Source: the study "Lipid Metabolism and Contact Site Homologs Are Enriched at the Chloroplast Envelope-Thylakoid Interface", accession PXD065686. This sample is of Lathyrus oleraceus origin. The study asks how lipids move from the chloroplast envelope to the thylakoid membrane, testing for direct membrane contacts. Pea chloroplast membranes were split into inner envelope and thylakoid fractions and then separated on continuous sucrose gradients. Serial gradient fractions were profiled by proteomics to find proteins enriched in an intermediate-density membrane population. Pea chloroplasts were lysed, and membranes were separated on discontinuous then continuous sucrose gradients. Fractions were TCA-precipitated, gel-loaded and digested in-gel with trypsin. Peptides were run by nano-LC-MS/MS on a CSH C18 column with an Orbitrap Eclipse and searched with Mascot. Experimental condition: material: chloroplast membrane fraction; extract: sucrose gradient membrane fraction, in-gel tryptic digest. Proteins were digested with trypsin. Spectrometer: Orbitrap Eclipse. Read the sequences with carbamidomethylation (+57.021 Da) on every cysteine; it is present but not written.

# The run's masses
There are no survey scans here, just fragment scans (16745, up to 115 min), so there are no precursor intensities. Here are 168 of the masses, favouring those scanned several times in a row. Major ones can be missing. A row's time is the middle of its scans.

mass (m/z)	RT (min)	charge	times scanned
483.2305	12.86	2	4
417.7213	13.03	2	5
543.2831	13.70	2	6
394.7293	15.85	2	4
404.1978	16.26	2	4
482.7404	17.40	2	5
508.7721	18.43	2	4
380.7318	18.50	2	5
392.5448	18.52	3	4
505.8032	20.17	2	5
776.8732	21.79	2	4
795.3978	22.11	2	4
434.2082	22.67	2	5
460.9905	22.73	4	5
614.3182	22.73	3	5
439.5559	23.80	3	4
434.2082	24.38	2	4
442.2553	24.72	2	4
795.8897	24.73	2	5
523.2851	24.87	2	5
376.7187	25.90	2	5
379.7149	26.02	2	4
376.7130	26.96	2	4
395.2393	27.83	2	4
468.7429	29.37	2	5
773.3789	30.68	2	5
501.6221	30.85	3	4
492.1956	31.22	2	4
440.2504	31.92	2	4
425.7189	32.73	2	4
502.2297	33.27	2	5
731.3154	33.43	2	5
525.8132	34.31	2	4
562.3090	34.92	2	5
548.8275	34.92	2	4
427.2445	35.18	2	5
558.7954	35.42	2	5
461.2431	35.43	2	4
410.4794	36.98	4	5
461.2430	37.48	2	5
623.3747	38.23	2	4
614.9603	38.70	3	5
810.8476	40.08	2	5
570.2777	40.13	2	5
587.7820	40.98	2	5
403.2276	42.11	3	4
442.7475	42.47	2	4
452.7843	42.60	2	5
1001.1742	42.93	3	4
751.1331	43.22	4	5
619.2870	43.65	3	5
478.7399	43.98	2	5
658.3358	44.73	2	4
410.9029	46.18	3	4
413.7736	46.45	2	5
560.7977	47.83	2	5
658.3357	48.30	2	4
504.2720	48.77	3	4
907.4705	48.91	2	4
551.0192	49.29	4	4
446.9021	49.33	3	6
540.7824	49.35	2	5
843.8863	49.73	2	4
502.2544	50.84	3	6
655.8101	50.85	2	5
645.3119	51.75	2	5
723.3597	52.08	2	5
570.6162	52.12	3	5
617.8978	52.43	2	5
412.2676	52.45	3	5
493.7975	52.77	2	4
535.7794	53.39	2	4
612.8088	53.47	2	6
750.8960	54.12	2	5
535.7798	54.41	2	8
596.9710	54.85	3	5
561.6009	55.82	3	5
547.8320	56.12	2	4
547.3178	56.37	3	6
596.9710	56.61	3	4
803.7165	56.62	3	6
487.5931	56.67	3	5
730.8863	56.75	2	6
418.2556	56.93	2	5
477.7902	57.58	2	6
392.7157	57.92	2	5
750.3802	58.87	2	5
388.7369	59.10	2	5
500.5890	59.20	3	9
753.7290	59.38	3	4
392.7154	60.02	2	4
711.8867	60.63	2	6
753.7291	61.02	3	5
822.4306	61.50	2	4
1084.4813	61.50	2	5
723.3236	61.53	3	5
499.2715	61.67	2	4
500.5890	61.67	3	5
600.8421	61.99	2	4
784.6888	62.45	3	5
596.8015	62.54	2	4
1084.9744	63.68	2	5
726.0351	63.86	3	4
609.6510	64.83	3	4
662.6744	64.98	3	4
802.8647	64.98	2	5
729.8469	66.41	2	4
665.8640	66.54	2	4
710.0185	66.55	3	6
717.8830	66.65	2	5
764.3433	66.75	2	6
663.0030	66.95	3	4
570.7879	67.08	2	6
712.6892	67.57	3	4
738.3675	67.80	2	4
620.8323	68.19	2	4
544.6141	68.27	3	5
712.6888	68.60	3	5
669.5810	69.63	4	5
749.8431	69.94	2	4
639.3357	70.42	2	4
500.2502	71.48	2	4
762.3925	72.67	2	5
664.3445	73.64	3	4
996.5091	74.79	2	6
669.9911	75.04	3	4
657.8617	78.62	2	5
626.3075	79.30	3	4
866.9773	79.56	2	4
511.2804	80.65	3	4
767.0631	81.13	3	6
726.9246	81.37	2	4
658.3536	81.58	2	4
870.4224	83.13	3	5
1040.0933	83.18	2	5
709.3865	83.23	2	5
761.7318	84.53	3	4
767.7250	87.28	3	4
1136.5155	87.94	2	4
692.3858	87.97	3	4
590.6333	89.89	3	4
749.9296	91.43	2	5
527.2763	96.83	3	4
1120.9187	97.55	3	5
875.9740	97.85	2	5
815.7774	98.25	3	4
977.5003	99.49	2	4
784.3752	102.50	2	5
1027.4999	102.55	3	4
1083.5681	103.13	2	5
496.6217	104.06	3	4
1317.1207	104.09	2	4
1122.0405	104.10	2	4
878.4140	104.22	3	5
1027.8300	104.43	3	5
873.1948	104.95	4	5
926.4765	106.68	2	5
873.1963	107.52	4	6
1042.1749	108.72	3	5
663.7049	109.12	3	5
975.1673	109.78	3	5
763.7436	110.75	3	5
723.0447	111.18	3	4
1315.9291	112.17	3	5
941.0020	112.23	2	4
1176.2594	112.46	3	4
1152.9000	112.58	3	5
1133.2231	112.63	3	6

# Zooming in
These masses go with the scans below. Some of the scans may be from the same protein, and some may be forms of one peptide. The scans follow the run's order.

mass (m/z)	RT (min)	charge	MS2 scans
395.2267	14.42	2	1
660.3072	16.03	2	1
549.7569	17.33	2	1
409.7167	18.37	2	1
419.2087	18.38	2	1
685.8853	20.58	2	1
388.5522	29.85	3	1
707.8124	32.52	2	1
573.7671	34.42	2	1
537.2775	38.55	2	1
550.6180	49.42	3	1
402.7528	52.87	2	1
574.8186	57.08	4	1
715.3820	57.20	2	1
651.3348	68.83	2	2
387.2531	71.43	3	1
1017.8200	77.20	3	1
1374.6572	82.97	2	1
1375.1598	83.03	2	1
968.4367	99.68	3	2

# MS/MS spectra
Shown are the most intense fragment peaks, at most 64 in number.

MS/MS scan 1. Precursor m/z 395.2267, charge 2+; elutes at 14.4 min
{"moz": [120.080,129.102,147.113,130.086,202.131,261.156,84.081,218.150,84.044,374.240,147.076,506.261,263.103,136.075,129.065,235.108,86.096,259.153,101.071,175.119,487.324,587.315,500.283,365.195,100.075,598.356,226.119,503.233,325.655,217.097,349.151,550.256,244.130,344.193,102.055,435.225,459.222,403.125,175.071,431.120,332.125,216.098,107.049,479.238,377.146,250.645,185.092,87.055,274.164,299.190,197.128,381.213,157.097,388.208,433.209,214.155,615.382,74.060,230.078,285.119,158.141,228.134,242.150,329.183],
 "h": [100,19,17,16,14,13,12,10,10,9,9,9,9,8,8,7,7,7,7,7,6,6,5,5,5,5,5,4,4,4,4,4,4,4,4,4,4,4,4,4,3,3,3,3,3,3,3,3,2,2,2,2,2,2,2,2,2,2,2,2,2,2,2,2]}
Assigned peaks: 129.102: y1-H2O; 147.113: y1; 130.086: y1-NH3; 261.156: y2; 84.081: immonium K-NH3; 84.044: immonium Q-NH3; 374.240: y3; 147.076: a2; 86.096: immonium L/I; 101.071: immonium Q; 487.324: y4; 598.356: y5-NH3; 244.130: y2-NH3; 175.071: b2; 87.055: immonium N; 615.382: y5; 285.119: b3-H2O; 329.183: internal SQI
Suggested sequence: SSQILNK
Estimated probability: 99%

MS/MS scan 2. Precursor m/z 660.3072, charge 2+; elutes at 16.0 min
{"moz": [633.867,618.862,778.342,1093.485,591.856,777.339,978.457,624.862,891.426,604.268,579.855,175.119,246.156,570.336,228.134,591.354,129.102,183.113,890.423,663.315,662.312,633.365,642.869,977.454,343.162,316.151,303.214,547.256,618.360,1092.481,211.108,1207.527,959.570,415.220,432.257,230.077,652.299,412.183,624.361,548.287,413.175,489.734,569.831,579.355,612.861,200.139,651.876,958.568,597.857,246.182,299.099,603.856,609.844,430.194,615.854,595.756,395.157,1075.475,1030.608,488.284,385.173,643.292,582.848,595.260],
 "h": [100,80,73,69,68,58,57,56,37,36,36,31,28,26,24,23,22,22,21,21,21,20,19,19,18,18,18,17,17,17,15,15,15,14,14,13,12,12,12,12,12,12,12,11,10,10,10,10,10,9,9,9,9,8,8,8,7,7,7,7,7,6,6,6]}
Assigned peaks: 777.339: y6; 175.119: y1; 228.134: b2; 890.423: y7; 662.312: y5; 977.454: y8; 343.162: b3; 316.151: internal DSI; 303.214: y2; 1092.481: y9; 211.108: b2-NH3; 432.257: y3; 412.183: b4-H2O; 200.139: a2; 430.194: b4
Suggested sequence: LNDSIDDDEKR
Estimated probability: 99%

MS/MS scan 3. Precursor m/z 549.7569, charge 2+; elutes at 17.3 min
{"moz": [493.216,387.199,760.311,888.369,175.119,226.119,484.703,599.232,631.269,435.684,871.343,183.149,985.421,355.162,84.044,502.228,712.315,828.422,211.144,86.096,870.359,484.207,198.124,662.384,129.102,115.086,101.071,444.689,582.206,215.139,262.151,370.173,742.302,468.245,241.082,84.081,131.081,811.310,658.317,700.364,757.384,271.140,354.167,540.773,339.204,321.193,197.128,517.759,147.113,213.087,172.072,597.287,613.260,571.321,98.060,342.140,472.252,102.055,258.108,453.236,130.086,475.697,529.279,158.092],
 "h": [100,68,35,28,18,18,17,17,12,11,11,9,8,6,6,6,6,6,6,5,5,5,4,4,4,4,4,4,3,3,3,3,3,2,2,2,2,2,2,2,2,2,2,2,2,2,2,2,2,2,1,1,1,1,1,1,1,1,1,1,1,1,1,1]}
Assigned peaks: 493.216: y8 2+; 387.199: y3; 760.311: y6; 888.369: y7; 175.119: y1; 226.119: internal PQ; 484.703: y8-NH3 2+; 599.232: internal PQEED; 631.269: y5; 435.684: y7-H2O 2+; 871.343: y7-NH3; 183.149: a2; 985.421: y8; 355.162: internal PQE; 84.044: immonium E-H2O; 502.228: y4; 712.315: b6; 211.144: b2; 86.096: immonium L/I; 870.359: y7-H2O; 484.207: internal PQEE; 198.124: internal PQ-CO; 101.071: immonium Q; 444.689: y7 2+; 370.173: y3-NH3; 742.302: y6-H2O; 468.245: b4; 339.204: b3; 321.193: b3-H2O; 213.087: internal DP; 597.287: b5; 613.260: y5-H2O; 102.055: immonium E; 258.108: internal QE; 158.092: y1-NH3
Suggested sequence: LPQEEDPDR
Estimated probability: 99%

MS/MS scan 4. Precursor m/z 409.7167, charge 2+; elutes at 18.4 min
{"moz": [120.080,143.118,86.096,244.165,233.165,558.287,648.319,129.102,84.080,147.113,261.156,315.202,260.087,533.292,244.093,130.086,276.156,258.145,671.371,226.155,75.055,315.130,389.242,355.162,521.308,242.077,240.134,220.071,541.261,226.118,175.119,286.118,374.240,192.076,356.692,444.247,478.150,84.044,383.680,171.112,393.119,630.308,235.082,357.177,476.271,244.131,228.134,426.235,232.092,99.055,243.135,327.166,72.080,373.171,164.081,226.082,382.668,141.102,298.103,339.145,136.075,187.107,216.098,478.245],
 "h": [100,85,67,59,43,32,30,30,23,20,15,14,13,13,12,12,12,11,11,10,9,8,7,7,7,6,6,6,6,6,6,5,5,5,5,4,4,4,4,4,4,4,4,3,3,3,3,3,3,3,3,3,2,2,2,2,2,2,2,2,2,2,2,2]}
Assigned peaks: 143.118: a2; 86.096: immonium L/I; 648.319: y6; 129.102: y1-H2O; 84.080: immonium K-NH3; 147.113: y1; 260.087: internal DGS; 533.292: y5; 130.086: y1-NH3; 276.156: y2; 258.145: a3; 389.242: y3; 242.077: internal DGS-H2O; 84.044: immonium E-H2O; 171.112: b2; 630.308: y6-H2O; 476.271: y4; 373.171: internal IDGS
Suggested sequence: GIDGSLEK
Estimated probability: 95%
Probably mixed in: FINEAPK/2 at m/z 409.72, with 244.165: y2; 315.202: y3; 444.247: y4; 558.287: y5; 671.371: y6

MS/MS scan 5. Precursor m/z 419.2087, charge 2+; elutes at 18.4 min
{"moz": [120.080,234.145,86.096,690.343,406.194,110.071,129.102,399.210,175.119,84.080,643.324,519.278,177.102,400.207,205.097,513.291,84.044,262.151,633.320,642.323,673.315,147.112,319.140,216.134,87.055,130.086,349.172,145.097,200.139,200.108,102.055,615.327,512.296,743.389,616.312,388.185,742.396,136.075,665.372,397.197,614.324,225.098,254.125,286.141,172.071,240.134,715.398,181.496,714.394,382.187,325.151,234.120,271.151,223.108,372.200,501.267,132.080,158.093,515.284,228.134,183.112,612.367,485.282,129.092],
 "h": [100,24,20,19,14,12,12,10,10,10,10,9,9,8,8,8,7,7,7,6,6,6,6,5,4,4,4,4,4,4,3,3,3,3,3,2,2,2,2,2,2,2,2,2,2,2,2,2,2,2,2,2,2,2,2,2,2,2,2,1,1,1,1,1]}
Assigned peaks: 120.080: immonium F; 234.145: y2; 86.096: immonium L/I; 690.343: y7; 406.194: y4; 129.102: y1-H2O; 84.080: immonium K-NH3; 519.278: y5; 177.102: a2; 205.097: b2; 633.320: y6; 673.315: y7-NH3; 147.112: y1; 319.140: b3; 216.134: y2-H2O; 87.055: immonium N; 130.086: y1-NH3; 349.172: y3; 200.139: internal NL-CO; 388.185: y4-H2O; 286.141: internal LGD; 172.071: internal GN; 501.267: y5-H2O; 228.134: internal NL
Suggested sequence: FGNLGDSK
Estimated probability: 99%

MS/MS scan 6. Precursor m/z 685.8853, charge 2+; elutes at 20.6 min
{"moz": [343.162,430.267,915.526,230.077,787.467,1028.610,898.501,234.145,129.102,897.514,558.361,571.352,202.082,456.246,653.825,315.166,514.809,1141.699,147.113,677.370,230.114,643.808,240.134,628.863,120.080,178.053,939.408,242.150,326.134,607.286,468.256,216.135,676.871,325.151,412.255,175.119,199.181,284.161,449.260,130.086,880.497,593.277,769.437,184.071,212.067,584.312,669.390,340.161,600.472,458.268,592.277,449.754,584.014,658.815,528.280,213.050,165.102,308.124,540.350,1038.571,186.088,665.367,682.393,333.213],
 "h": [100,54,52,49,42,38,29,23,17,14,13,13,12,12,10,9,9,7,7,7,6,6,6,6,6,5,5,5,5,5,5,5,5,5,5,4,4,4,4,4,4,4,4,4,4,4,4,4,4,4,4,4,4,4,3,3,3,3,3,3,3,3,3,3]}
Assigned peaks: 343.162: b3; 430.267: y4; 915.526: y8; 230.077: b2; 787.467: y7; 1028.610: y9; 898.501: y8-NH3; 234.145: y2; 129.102: y1-H2O; 897.514: y8-H2O; 558.361: y5; 571.352: y10 2+; 202.082: a2; 456.246: b4; 315.166: a3; 514.809: y9 2+; 1141.699: y10; 147.113: y1; 677.370: prec-NH3 2+; 230.114: internal QT; 628.863: y11 2+; 242.150: internal IQ; 326.134: b3-NH3; 216.135: y2-H2O; 325.151: b3-H2O; 412.255: y4-H2O; 284.161: internal PVS; 449.260: y8-H2O 2+; 130.086: y1-NH3; 212.067: b2-H2O; 669.390: y6-NH3; 458.268: y8 2+; 449.754: y8-NH3 2+; 213.050: b2-NH3; 540.350: y5-H2O; 333.213: y3
Suggested sequence: NDLIQTQKPVSK
Estimated probability: 99%

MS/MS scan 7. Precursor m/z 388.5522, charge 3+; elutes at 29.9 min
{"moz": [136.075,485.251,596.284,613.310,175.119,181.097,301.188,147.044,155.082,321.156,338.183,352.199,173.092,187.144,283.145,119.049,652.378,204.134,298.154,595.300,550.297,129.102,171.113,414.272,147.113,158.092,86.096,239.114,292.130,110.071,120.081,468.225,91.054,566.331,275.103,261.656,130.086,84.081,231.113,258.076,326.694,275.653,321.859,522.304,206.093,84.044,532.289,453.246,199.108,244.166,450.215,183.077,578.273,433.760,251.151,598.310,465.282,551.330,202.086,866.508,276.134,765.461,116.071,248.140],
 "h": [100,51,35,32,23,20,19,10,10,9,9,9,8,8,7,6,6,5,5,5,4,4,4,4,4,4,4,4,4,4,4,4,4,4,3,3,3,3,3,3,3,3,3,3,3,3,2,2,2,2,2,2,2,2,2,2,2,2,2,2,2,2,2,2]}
Assigned peaks: 301.188: y3; 352.199: internal ITH; 173.092: a2; 652.378: y6; 204.134: y2; 550.297: internal PTITH; 129.102: y1-H2O; 414.272: y4; 147.113: y1; 86.096: immonium L/I; 110.071: immonium H; 130.086: y1-NH3; 84.081: immonium K-NH3; 326.694: y6 2+; 321.859: y9 3+; 84.044: immonium E-H2O; 453.246: internal TITH; 183.077: b2-H2O; 433.760: y8 2+; 465.282: internal ITHL; 551.330: y5; 866.508: y8; 765.461: y7
Suggested sequence: EAPTITHLPGK
Estimated probability: 99%

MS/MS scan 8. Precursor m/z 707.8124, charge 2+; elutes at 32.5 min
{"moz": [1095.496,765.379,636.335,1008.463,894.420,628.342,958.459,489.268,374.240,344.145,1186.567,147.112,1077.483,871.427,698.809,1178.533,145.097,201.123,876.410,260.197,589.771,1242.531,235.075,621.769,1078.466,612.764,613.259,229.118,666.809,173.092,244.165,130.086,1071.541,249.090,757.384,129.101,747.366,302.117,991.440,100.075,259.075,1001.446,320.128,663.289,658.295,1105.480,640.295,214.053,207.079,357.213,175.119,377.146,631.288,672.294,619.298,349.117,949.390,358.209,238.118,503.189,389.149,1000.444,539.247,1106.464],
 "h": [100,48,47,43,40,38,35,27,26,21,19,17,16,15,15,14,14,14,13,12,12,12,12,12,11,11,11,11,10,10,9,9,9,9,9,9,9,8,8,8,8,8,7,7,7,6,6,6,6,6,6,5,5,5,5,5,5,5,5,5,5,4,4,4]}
Assigned peaks: 1095.496: y9; 765.379: y6; 636.335: y5; 1008.463: y8; 894.420: y7; 489.268: y4; 374.240: y3; 147.112: y1; 1077.483: y9-H2O; 698.809: prec-H2O 2+; 1178.533: y10-CH4SO; 145.097: a2; 876.410: y7-H2O; 260.197: y2; 589.771: y10-CH4SO 2+; 1242.531: y10; 235.075: internal M[Oxidation]S; 621.769: y10 2+; 1078.466: y9-NH3; 612.764: y10-H2O 2+; 613.259: y10-NH3 2+; 173.092: b2; 130.086: y1-NH3; 249.090: internal TM[Oxidation]; 129.101: y1-H2O; 747.366: y6-H2O; 302.117: b3-H2O; 991.440: y8-NH3; 320.128: b3; 663.289: y11-H2O 2+; 640.295: y11-CH4SO 2+; 207.079: internal M[Oxidation]S-CO; 357.213: y3-NH3; 377.146: internal FDN; 672.294: y11 2+; 349.117: internal M[Oxidation]SN; 503.189: b5-H2O; 389.149: b4-H2O; 539.247: y9-H2O 2+
Suggested sequence: ATM[Oxidation]SNEEFDNLK
Estimated probability: 99%

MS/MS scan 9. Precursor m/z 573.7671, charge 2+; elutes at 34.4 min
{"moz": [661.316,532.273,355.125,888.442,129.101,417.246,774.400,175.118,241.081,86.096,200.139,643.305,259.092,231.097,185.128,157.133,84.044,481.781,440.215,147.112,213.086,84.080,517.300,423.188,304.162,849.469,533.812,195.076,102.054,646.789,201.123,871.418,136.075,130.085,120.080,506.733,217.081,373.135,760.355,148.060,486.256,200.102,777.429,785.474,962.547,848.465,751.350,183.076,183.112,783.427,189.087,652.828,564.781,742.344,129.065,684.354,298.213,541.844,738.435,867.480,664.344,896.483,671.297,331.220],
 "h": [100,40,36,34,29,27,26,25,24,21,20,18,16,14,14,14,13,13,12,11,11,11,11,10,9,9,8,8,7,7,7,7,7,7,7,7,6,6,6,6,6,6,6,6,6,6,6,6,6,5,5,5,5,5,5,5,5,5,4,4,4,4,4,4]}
Assigned peaks: 661.316: y5; 532.273: y4; 355.125: b3-H2O; 888.442: y7; 417.246: y3; 774.400: y6; 175.118: y1; 241.081: b2-H2O; 86.096: immonium L/I; 643.305: y5-H2O; 259.092: b2; 231.097: a2; 84.044: immonium E-H2O; 304.162: y2; 102.054: a1; 871.418: y7-NH3; 373.135: b3
Suggested sequence: EENIEDIER
Estimated probability: 99%

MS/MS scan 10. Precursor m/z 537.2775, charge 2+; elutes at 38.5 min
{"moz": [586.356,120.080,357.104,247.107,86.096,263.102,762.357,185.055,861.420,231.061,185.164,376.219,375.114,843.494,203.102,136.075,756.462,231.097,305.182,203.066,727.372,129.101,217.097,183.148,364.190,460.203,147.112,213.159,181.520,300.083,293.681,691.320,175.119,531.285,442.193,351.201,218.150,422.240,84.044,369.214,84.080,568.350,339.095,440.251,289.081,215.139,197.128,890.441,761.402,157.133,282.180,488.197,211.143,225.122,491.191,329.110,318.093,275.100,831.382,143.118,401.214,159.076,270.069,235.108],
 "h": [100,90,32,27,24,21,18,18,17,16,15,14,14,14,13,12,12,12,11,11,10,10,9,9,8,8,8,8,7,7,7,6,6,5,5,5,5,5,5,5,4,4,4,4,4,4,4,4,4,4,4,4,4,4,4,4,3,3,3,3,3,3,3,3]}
Assigned peaks: 586.356: y6; 357.104: b4-H2O; 86.096: immonium L/I; 231.061: b2; 376.219: y4; 375.114: b4; 843.494: y9; 756.462: y8; 305.182: y3; 203.066: a2; 129.101: y1-H2O; 460.203: a5; 147.112: y1; 300.083: b3-H2O; 293.681: y6 2+; 218.150: y2; 369.214: internal PIAS; 84.080: immonium K-NH3; 568.350: y6-H2O; 440.251: internal PIASA; 282.180: internal PIA; 488.197: b5; 318.093: b3
Suggested sequence: DDSGIPIASAK
Estimated probability: 99%
Probably mixed in: VLVACGEGLR/2 at m/z 537.29, with 175.119: y1; 213.159: b2; 531.285: y5; 691.320: y6; 762.357: y7; 861.420: y8

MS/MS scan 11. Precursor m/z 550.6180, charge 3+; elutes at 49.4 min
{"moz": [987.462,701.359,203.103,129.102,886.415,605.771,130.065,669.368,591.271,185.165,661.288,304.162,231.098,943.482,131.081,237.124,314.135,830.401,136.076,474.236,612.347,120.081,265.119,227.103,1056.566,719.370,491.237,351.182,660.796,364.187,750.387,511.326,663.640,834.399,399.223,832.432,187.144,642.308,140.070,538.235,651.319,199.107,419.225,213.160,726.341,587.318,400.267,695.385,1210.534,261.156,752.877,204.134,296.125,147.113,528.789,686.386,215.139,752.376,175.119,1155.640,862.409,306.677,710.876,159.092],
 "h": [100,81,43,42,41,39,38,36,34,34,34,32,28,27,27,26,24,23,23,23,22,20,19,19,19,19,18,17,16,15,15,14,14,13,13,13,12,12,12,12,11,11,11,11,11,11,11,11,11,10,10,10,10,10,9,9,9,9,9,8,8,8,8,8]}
Assigned peaks: 701.359: y6; 203.103: a2; 304.162: y2; 231.098: b2; 943.482: y8; 314.135: b3-H2O; 830.401: y7; 136.076: immonium Y; 1056.566: y9; 351.182: y6 2+; 364.187: internal TYV; 528.789: y9 2+; 175.119: y1; 1155.640: y10
Suggested sequence: TETYVLLEPGKDER
Estimated probability: 99%

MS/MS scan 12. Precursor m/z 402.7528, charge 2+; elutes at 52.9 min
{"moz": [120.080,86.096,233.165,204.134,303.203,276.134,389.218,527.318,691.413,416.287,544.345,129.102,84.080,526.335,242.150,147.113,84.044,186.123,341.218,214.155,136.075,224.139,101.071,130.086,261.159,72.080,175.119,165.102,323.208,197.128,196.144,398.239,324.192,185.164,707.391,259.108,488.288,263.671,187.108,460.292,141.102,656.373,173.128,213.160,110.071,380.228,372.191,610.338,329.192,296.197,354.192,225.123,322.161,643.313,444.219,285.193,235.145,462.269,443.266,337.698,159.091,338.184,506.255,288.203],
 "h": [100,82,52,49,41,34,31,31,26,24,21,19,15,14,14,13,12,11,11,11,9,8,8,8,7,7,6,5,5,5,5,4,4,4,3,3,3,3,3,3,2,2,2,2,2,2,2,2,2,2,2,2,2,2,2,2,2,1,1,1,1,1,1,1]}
Assigned peaks: 120.080: immonium F; 86.096: immonium L/I; 233.165: a2; 204.134: y2; 303.203: y3; 276.134: internal FQ; 389.218: b3; 527.318: y5-NH3; 691.413: y6; 416.287: y4; 544.345: y5; 129.102: y1-H2O; 84.080: immonium K-NH3; 242.150: internal QL; 147.113: y1; 84.044: immonium Q-NH3; 186.123: y2-H2O; 341.218: internal QLV; 214.155: internal QL-CO; 101.071: immonium Q; 130.086: y1-NH3; 261.159: b2; 72.080: immonium V; 398.239: internal QLVG; 185.164: internal LV-CO; 488.288: internal FQLV; 187.108: y2-NH3; 213.160: internal LV; 372.191: b3-NH3; 285.193: y3-H2O; 337.698: y6-NH3 2+
Suggested sequence: LFQLVGK
Estimated probability: 99%

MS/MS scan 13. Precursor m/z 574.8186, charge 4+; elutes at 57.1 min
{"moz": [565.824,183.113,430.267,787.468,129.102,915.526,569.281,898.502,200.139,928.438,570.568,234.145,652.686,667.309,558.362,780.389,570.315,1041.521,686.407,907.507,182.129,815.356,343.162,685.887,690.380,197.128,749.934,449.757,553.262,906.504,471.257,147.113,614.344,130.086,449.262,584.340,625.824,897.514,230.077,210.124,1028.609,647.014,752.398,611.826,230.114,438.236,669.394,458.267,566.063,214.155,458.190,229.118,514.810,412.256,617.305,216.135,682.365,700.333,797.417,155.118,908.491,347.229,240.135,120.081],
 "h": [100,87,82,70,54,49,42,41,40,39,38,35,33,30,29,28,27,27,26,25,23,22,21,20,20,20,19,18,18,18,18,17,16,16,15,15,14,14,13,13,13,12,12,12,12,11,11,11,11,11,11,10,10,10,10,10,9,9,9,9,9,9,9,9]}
Compared with scan 6, this peptide measures about 925.49 Da heavier. The peaks in common include that scan's y2, y4, y5, y7, y8, y8 2+, y9 and y9 2+.
Assigned peaks: 430.267: y4; 787.468: y7; 129.102: y1-H2O; 915.526: y8; 569.281: b10-H2O 2+; 898.502: y8-NH3; 200.139: a2; 570.568: prec-NH3 4+; 234.145: y2; 652.686: y17 3+; 667.309: b6-H2O; 558.362: y5; 780.389: b7-H2O; 570.315: prec-H2O 4+; 343.162: internal DNL; 685.887: y12 2+; 690.380: y18 3+; 197.128: internal PV; 749.934: y13 2+; 449.757: y8-NH3 2+; 553.262: b5-H2O; 471.257: internal DNLK; 147.113: y1; 614.344: y16 3+; 130.086: y1-NH3; 449.262: y8-H2O 2+; 625.824: b11-H2O 2+; 897.514: y8-H2O; 230.077: internal DN; 210.124: b2-H2O; 1028.609: y9; 230.114: internal QT; 438.236: b4-H2O; 669.394: y6-NH3; 458.267: y8 2+; 458.190: internal LDDN; 229.118: internal LD; 514.810: y9 2+; 412.256: y4-H2O; 216.135: y2-H2O; 682.365: b12-H2O 2+; 797.417: b14-NH3 2+; 908.491: b8-H2O
Suggested sequence: QVLDDNLKNDLIQTQKPVSK
Estimated probability: 99%

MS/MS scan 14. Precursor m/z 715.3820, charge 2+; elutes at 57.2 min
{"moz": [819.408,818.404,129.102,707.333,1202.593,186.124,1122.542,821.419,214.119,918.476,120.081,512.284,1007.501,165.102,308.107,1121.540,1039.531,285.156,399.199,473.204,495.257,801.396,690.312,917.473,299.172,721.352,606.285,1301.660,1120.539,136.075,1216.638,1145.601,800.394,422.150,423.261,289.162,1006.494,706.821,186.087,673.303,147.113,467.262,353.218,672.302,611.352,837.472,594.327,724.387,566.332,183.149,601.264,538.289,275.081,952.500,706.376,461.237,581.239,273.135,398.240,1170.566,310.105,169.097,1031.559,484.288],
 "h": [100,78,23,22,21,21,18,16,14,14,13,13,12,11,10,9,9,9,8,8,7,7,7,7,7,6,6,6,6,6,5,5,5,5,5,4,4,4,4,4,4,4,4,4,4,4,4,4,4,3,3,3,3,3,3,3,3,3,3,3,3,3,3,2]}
Assigned peaks: 129.102: y1-H2O; 1202.593: y10; 1007.501: b9; 1039.531: y9; 1301.660: y11; 136.075: immonium Y; 423.261: y3; 147.113: y1; 837.472: y7; 724.387: y6; 538.289: y4; 952.500: y8; 706.376: b6; 461.237: b4-NH3; 1170.566: b10
Suggested sequence: KVYSDLSVDYLK
Estimated probability: 90%
Probably mixed in: NVANLVPPYDQAK/2 at m/z 714.88, with 214.119: b2; 285.156: b3; 399.199: b4; 512.284: b5; 611.352: b6; 721.352: y6; 818.404: y7; 917.473: y8

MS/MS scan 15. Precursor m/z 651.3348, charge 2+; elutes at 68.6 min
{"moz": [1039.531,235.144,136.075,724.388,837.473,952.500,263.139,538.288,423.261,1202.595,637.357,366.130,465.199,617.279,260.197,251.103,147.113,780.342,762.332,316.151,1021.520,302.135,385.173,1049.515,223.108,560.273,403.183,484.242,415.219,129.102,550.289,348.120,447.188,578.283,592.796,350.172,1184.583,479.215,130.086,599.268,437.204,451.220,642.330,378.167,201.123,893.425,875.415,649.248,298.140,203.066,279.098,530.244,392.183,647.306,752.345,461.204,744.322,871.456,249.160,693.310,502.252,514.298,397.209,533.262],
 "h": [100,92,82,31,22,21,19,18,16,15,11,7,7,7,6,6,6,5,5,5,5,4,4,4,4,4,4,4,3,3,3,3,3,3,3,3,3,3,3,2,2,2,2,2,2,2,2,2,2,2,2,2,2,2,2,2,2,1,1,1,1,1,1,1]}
Relative to scan 14, the neutral mass is about 128.09 Da lighter. The peaks in common include that scan's y1, y3, y4, y6, y7, y8, y9 and y10. Shifted by that mass: scan 14's b6 to 578.283 (b5 here).
Assigned peaks: 1039.531: y9; 235.144: a2; 136.075: immonium Y; 724.388: y6; 837.473: y7; 952.500: y8; 263.139: b2; 538.288: y4; 423.261: y3; 1202.595: y10; 637.357: y5; 366.130: internal YSD; 465.199: b4; 260.197: y2; 251.103: internal YS; 147.113: y1; 316.151: internal SDL; 1021.520: y9-H2O; 302.135: internal SVD; 223.108: internal YS-CO; 560.273: b5-H2O; 403.183: internal SDLS; 415.219: internal DLSV; 129.102: y1-H2O; 550.289: a5; 348.120: internal YSD-H2O; 447.188: b4-H2O; 578.283: b5; 592.796: y10-H2O 2+; 350.172: b3; 1184.583: y10-H2O; 479.215: internal YSDL; 130.086: y1-NH3; 437.204: a4; 642.330: prec-H2O 2+; 378.167: internal VDY; 201.123: internal LS; 298.140: internal SDL-H2O; 203.066: internal SD; 279.098: internal DY; 392.183: internal DYL; 647.306: b6-H2O
Suggested sequence: VYSDLSVDYLK
Estimated probability: 99%

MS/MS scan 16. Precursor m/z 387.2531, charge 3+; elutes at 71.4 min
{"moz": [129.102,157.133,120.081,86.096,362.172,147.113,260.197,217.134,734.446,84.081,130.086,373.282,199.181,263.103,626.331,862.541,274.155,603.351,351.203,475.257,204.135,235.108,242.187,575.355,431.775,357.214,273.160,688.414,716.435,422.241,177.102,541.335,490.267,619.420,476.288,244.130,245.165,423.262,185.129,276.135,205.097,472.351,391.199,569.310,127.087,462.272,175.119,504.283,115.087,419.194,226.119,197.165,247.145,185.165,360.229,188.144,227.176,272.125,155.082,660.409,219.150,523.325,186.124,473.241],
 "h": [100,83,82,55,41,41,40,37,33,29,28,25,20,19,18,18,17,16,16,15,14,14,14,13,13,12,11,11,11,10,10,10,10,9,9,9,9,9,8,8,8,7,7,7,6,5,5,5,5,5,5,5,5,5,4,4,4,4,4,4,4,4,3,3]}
Assigned peaks: 129.102: y1-H2O; 157.133: a2; 120.081: immonium F; 86.096: immonium L/I; 362.172: internal DFV; 147.113: y1; 260.197: y2; 734.446: y6; 84.081: immonium K-NH3; 130.086: y1-NH3; 373.282: y3; 199.181: internal II-CO; 263.103: internal DF; 862.541: y7; 475.257: internal DFVI; 235.108: internal DF-CO; 242.187: y2-H2O; 431.775: y7 2+; 357.214: internal IKD; 716.435: y6-H2O; 541.335: b5; 490.267: internal KDFV; 619.420: y5; 244.130: internal KD; 423.262: y7-NH3 2+; 185.129: b2; 472.351: y4; 391.199: internal KDF; 504.283: internal IKDF; 247.145: internal FV; 360.229: internal FVI; 227.176: internal II; 219.150: internal FV-CO; 523.325: b5-H2O
Suggested sequence: AIIKDFVILK
Estimated probability: 99%

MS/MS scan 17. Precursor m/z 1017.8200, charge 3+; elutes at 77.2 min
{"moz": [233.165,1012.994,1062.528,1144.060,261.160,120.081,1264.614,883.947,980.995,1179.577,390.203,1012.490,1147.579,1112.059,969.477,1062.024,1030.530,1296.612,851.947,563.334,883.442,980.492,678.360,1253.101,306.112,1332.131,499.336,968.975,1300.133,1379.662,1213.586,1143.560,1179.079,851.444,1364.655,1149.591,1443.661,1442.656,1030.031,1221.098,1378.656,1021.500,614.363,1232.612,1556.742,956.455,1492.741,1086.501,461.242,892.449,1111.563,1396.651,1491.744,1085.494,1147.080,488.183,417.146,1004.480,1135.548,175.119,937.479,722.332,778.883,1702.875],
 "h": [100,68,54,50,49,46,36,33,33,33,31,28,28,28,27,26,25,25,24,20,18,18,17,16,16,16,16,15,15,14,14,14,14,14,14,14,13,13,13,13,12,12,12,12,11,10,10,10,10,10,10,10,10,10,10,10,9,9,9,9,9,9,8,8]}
Assigned peaks: 233.165: a2; 1012.994: y17 2+ iso1; 1062.528: y18 2+ iso1; 261.160: b2; 120.081: immonium F; 1264.614: y10-CH4SO; 883.947: y14 2+ iso1; 980.995: y17-CH4SO 2+ iso1; 1179.577: y20 2+ iso1; 390.203: b3; 1012.490: y17 2+; 969.477: y16 2+ iso1; 1062.024: y18 2+; 1030.530: y18-CH4SO 2+ iso1; 851.947: y14-CH4SO 2+ iso1; 563.334: y4; 883.442: y14 2+; 980.492: y17-CH4SO 2+; 678.360: y5; 306.112: internal ASM[Oxidation]; 499.336: y4-CH4SO; 968.975: y16 2+; 1379.662: y11-CH4SO iso1; 1213.586: y9; 1143.560: y19 2+; 1179.079: y20 2+; 851.444: y14-CH4SO 2+; 1149.591: y9-CH4SO; 1443.661: y11 iso1; 1442.656: y11; 1030.031: y18-CH4SO 2+; 1378.656: y11-CH4SO; 1021.500: y8-CH4SO; 614.363: y5-CH4SO; 956.455: y7; 1492.741: y12-CH4SO iso1; 1086.501: y8 iso1; 461.242: b4; 892.449: y7-CH4SO; 1111.563: y19-CH4SO 2+; 1491.744: y12-CH4SO; 1085.494: y8; 1147.080: y20-CH4SO 2+; 175.119: y1
Suggested sequence: FLEASM[Oxidation]AYVSGNPILNDKEYDDLKM[Oxidation]R
Estimated probability: 99%

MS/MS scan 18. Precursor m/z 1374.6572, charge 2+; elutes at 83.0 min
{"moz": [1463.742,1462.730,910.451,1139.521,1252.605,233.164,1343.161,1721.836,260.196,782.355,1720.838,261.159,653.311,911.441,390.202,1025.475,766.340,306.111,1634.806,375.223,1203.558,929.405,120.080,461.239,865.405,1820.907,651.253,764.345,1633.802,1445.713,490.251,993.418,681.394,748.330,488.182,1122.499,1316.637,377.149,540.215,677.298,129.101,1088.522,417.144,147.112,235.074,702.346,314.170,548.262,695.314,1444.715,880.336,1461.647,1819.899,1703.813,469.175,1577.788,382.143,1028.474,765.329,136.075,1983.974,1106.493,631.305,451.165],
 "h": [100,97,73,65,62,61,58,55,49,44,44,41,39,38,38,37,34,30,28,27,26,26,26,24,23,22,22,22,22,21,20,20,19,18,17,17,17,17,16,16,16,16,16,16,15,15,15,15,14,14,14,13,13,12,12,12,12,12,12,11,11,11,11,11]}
Against scan 17, this peptide measures about 303.14 Da lighter. The peaks in common include that scan's b2, b3 and b4. Shifted by that mass: that scan's y4 to 260.196 (y2 here), y5 to 375.223 (y3 here), y7 to 653.311 (y5 here), y8 to 782.355 (y6 here), y9 to 910.451 (y7 here).
Assigned peaks: 1463.742: y12 iso1; 1462.730: y12; 910.451: y7; 1139.521: y9; 1252.605: y10; 233.164: a2; 1721.836: y15 iso1; 260.196: y2; 782.355: y6; 1720.838: y15; 261.159: b2; 653.311: y5; 390.202: b3; 1025.475: y8; 766.340: b7; 306.111: internal ASM[Oxidation]; 1634.806: y14 iso1; 375.223: y3; 929.405: b8; 120.080: immonium F; 461.239: b4; 865.405: b8-CH4SO; 1820.907: y16 iso1; 764.345: y6-H2O; 1633.802: y14; 1445.713: y12-NH3; 490.251: y4; 681.394: internal PILNDK; 748.330: b7-H2O; 1122.499: y9-NH3; 377.149: internal ASM[Oxidation]A; 677.298: b6-H2O; 129.101: y1-H2O; 147.112: y1; 235.074: internal SM[Oxidation]; 702.346: b7-CH4SO; 314.170: internal LEA; 1819.899: y16; 1703.813: y15-NH3; 469.175: internal SM[Oxidation]AY; 382.143: internal M[Oxidation]AY; 1028.474: b9; 765.329: y6-NH3; 136.075: immonium Y; 631.305: b6-CH4SO
Suggested sequence: FLEASM[Oxidation]AYVSGNPILNDKEYDDLK
Estimated probability: 99%

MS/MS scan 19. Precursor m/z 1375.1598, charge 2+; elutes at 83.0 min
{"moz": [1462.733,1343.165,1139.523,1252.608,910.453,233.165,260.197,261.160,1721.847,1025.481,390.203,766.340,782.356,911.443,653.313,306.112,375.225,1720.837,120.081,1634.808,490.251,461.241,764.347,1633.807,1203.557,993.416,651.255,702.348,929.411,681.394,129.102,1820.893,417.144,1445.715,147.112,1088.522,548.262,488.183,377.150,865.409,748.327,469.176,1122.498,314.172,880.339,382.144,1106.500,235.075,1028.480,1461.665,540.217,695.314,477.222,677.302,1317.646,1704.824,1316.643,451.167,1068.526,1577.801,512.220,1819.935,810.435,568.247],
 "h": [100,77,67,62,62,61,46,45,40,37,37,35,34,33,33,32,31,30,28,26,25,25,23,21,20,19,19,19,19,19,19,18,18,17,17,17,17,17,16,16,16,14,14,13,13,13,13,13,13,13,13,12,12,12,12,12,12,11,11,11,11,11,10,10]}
Assigned peaks: 1462.733: y12; 1139.523: y9; 1252.608: y10; 910.453: y7; 233.165: a2; 260.197: y2; 261.160: b2; 1721.847: y15 iso1; 1025.481: y8; 390.203: b3; 766.340: b7; 782.356: y6; 653.313: y5; 306.112: internal ASM[Oxidation]; 375.225: y3; 1720.837: y15; 120.081: immonium F; 1634.808: y14 iso1; 490.251: y4; 461.241: b4; 764.347: y6-H2O; 1633.807: y14; 702.348: b7-CH4SO; 929.411: b8; 681.394: internal PILNDK; 129.102: y1-H2O; 1445.715: y12-NH3; 147.112: y1; 377.150: internal ASM[Oxidation]A; 865.409: b8-CH4SO; 748.327: b7-H2O; 469.176: internal SM[Oxidation]AY; 1122.498: y9-NH3; 314.172: internal LEA; 382.144: internal M[Oxidation]AY; 235.075: internal SM[Oxidation]; 1028.480: b9; 695.314: b6; 677.302: b6-H2O
Suggested sequence: FLEASM[Oxidation]AYVSGNPILNDKEYDDLK with an M+1 precursor
Estimated probability: 99%

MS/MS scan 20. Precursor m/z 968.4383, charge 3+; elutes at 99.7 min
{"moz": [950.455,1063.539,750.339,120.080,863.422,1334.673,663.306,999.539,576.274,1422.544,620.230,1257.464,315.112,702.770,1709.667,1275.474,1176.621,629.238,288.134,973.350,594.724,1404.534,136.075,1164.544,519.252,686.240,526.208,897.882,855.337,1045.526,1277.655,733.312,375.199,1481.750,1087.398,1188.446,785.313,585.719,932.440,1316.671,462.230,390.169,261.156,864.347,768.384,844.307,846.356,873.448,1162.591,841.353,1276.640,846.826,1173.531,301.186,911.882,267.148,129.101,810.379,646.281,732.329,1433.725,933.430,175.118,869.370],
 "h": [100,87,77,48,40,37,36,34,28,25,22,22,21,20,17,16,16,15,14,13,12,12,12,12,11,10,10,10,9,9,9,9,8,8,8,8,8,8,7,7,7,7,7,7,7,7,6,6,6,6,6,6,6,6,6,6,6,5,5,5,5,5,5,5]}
Assigned peaks: 950.455: y10; 1063.539: y11; 750.339: y8; 120.080: immonium F; 863.422: y9; 663.306: y7; 576.274: y6; 1422.544: b13; 1257.464: b12-H2O; 315.112: b3; 1709.667: b16-H2O; 1275.474: b12; 1176.621: y12; 973.350: b9; 1404.534: b13-H2O; 519.252: y5; 686.240: b6; 526.208: b5; 1045.526: y11-H2O; 733.312: y8-NH3; 375.199: y3; 1481.750: y15; 1087.398: b10; 1188.446: b11; 932.440: y10-H2O; 1316.671: y14-H2O; 462.230: y4; 261.156: y2; 844.307: b8; 129.101: y1-H2O; 646.281: y7-NH3; 732.329: y8-H2O; 933.430: y10-NH3
Suggested sequence: GPCPNCGTENTSFFGTILSISSGGSNNK
Estimated probability: 98%

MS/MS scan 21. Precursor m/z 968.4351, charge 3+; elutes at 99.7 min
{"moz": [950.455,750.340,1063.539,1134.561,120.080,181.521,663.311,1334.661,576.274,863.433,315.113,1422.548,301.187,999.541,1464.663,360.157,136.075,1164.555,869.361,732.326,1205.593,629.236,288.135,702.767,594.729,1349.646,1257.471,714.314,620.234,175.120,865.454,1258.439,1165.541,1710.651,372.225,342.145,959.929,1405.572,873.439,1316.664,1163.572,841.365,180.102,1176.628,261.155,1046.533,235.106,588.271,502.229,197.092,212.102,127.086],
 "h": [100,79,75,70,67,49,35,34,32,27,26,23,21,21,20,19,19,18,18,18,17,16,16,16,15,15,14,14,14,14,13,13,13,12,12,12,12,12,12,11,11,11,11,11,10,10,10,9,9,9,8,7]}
Same precursor as scan 20 and at about the same time. The peaks in common include that scan's y2, y6, y7, y8, y9, y10, y11 and y12.
Assigned peaks: 950.455: y10; 750.340: y8; 1063.539: y11; 120.080: immonium F; 663.311: y7; 576.274: y6; 863.433: y9; 315.113: b3; 1422.548: b13; 732.326: y8-H2O; 1257.471: b12-H2O; 1258.439: b12-NH3; 1710.651: b16-NH3; 1176.628: y12; 261.155: y2; 502.229: y5-NH3; 212.102: internal PN; 127.086: a2
Suggested sequence: GPCPNCGTENTSFFGTILSISSGGSNNK
Estimated probability: 90%

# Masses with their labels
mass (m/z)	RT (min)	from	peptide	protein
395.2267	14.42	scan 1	SSQILNK	ALBINO3-like protein 1 (A0A9D4WQV0)
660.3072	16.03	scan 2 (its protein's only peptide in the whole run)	LNDSIDDDEKR	Uncharacterized protein (A0A9D5BD83) (rests on one peptide)
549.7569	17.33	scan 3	LPQEEDPDR	ALBINO3-like protein 1 (A0A9D4WQV0)
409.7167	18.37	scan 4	GIDGSLEK	glutamate synthase (ferredoxin) (A0A9D4XTP6)
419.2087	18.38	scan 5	FGNLGDSK	DUF155 domain-containing protein (A0A9D4W5Z6)
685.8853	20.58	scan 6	NDLIQTQKPVSK	ALBINO3-like protein 1 (A0A9D4WQV0)
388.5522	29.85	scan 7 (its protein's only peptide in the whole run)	EAPTITHLPGK	Uncharacterized protein (A0A9D4WWG7) (rests on one peptide)
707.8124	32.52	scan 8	ATM[Oxidation]SNEEFDNLK	PGR5-like protein 1A (A0A9D4XBN5)
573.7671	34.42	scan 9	EENIEDIER	glutamate synthase (ferredoxin) (A0A9D4XTP6)
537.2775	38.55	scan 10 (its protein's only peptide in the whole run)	DDSGIPIASAK	Carotene epsilon-monooxygenase, chloroplastic (A0A9D5A5C6) (rests on one peptide)
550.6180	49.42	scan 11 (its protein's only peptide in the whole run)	TETYVLLEPGKDER	Chlororespiratory reduction 7 (A0A9D5GVE6) (rests on one peptide)
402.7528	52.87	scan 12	LFQLVGK	DUF155 domain-containing protein (A0A9D4W5Z6)
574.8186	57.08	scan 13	QVLDDNLKNDLIQTQKPVSK	ALBINO3-like protein 1 (A0A9D4WQV0)
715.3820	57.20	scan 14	KVYSDLSVDYLK	PGR5-like protein 1A (A0A9D4XBN5)
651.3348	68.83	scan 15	VYSDLSVDYLK	PGR5-like protein 1A (A0A9D4XBN5)
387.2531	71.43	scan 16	AIIKDFVILK	PGR5-like protein 1A (A0A9D4XBN5)
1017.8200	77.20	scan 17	FLEASM[Oxidation]AYVSGNPILNDKEYDDLKM[Oxidation]R	PGR5-like protein 1A (A0A9D4XBN5)
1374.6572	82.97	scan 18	FLEASM[Oxidation]AYVSGNPILNDKEYDDLK	PGR5-like protein 1A (A0A9D4XBN5)
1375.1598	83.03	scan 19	FLEASM[Oxidation]AYVSGNPILNDKEYDDLK with an M+1 precursor	PGR5-like protein 1A (A0A9D4XBN5)
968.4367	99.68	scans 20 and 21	GPCPNCGTENTSFFGTILSISSGGSNNK	PGR5-like protein 1A (A0A9D4XBN5)

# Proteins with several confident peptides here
- Scans 1, 3, 6 and 13: 4 peptides of ALBINO3-like protein 1 (KIW84_052808, A0A9D4WQV0). These scans cover residues 303-309, 356-375 and 519-527 of its 531 residues.
- Scans 4 and 9: 2 peptides of glutamate synthase (ferredoxin) (KIW84_032656, A0A9D4XTP6). These scans cover residues 237-245 and 677-684 of its 1616 residues.
- Scans 5 and 12: 2 peptides of DUF155 domain-containing protein (KIW84_062478, A0A9D4W5Z6). These scans cover residues 159-166 and 298-304 of its 404 residues.
- Scans 8, 14, 15, 16, 17, 18, 19, 20 and 21: 7 peptides of PGR5-like protein 1A (KIW84_042086, A0A9D4XBN5). These scans cover residues 145-156, 176-201, 222-233 and 293-330 of its 356 residues.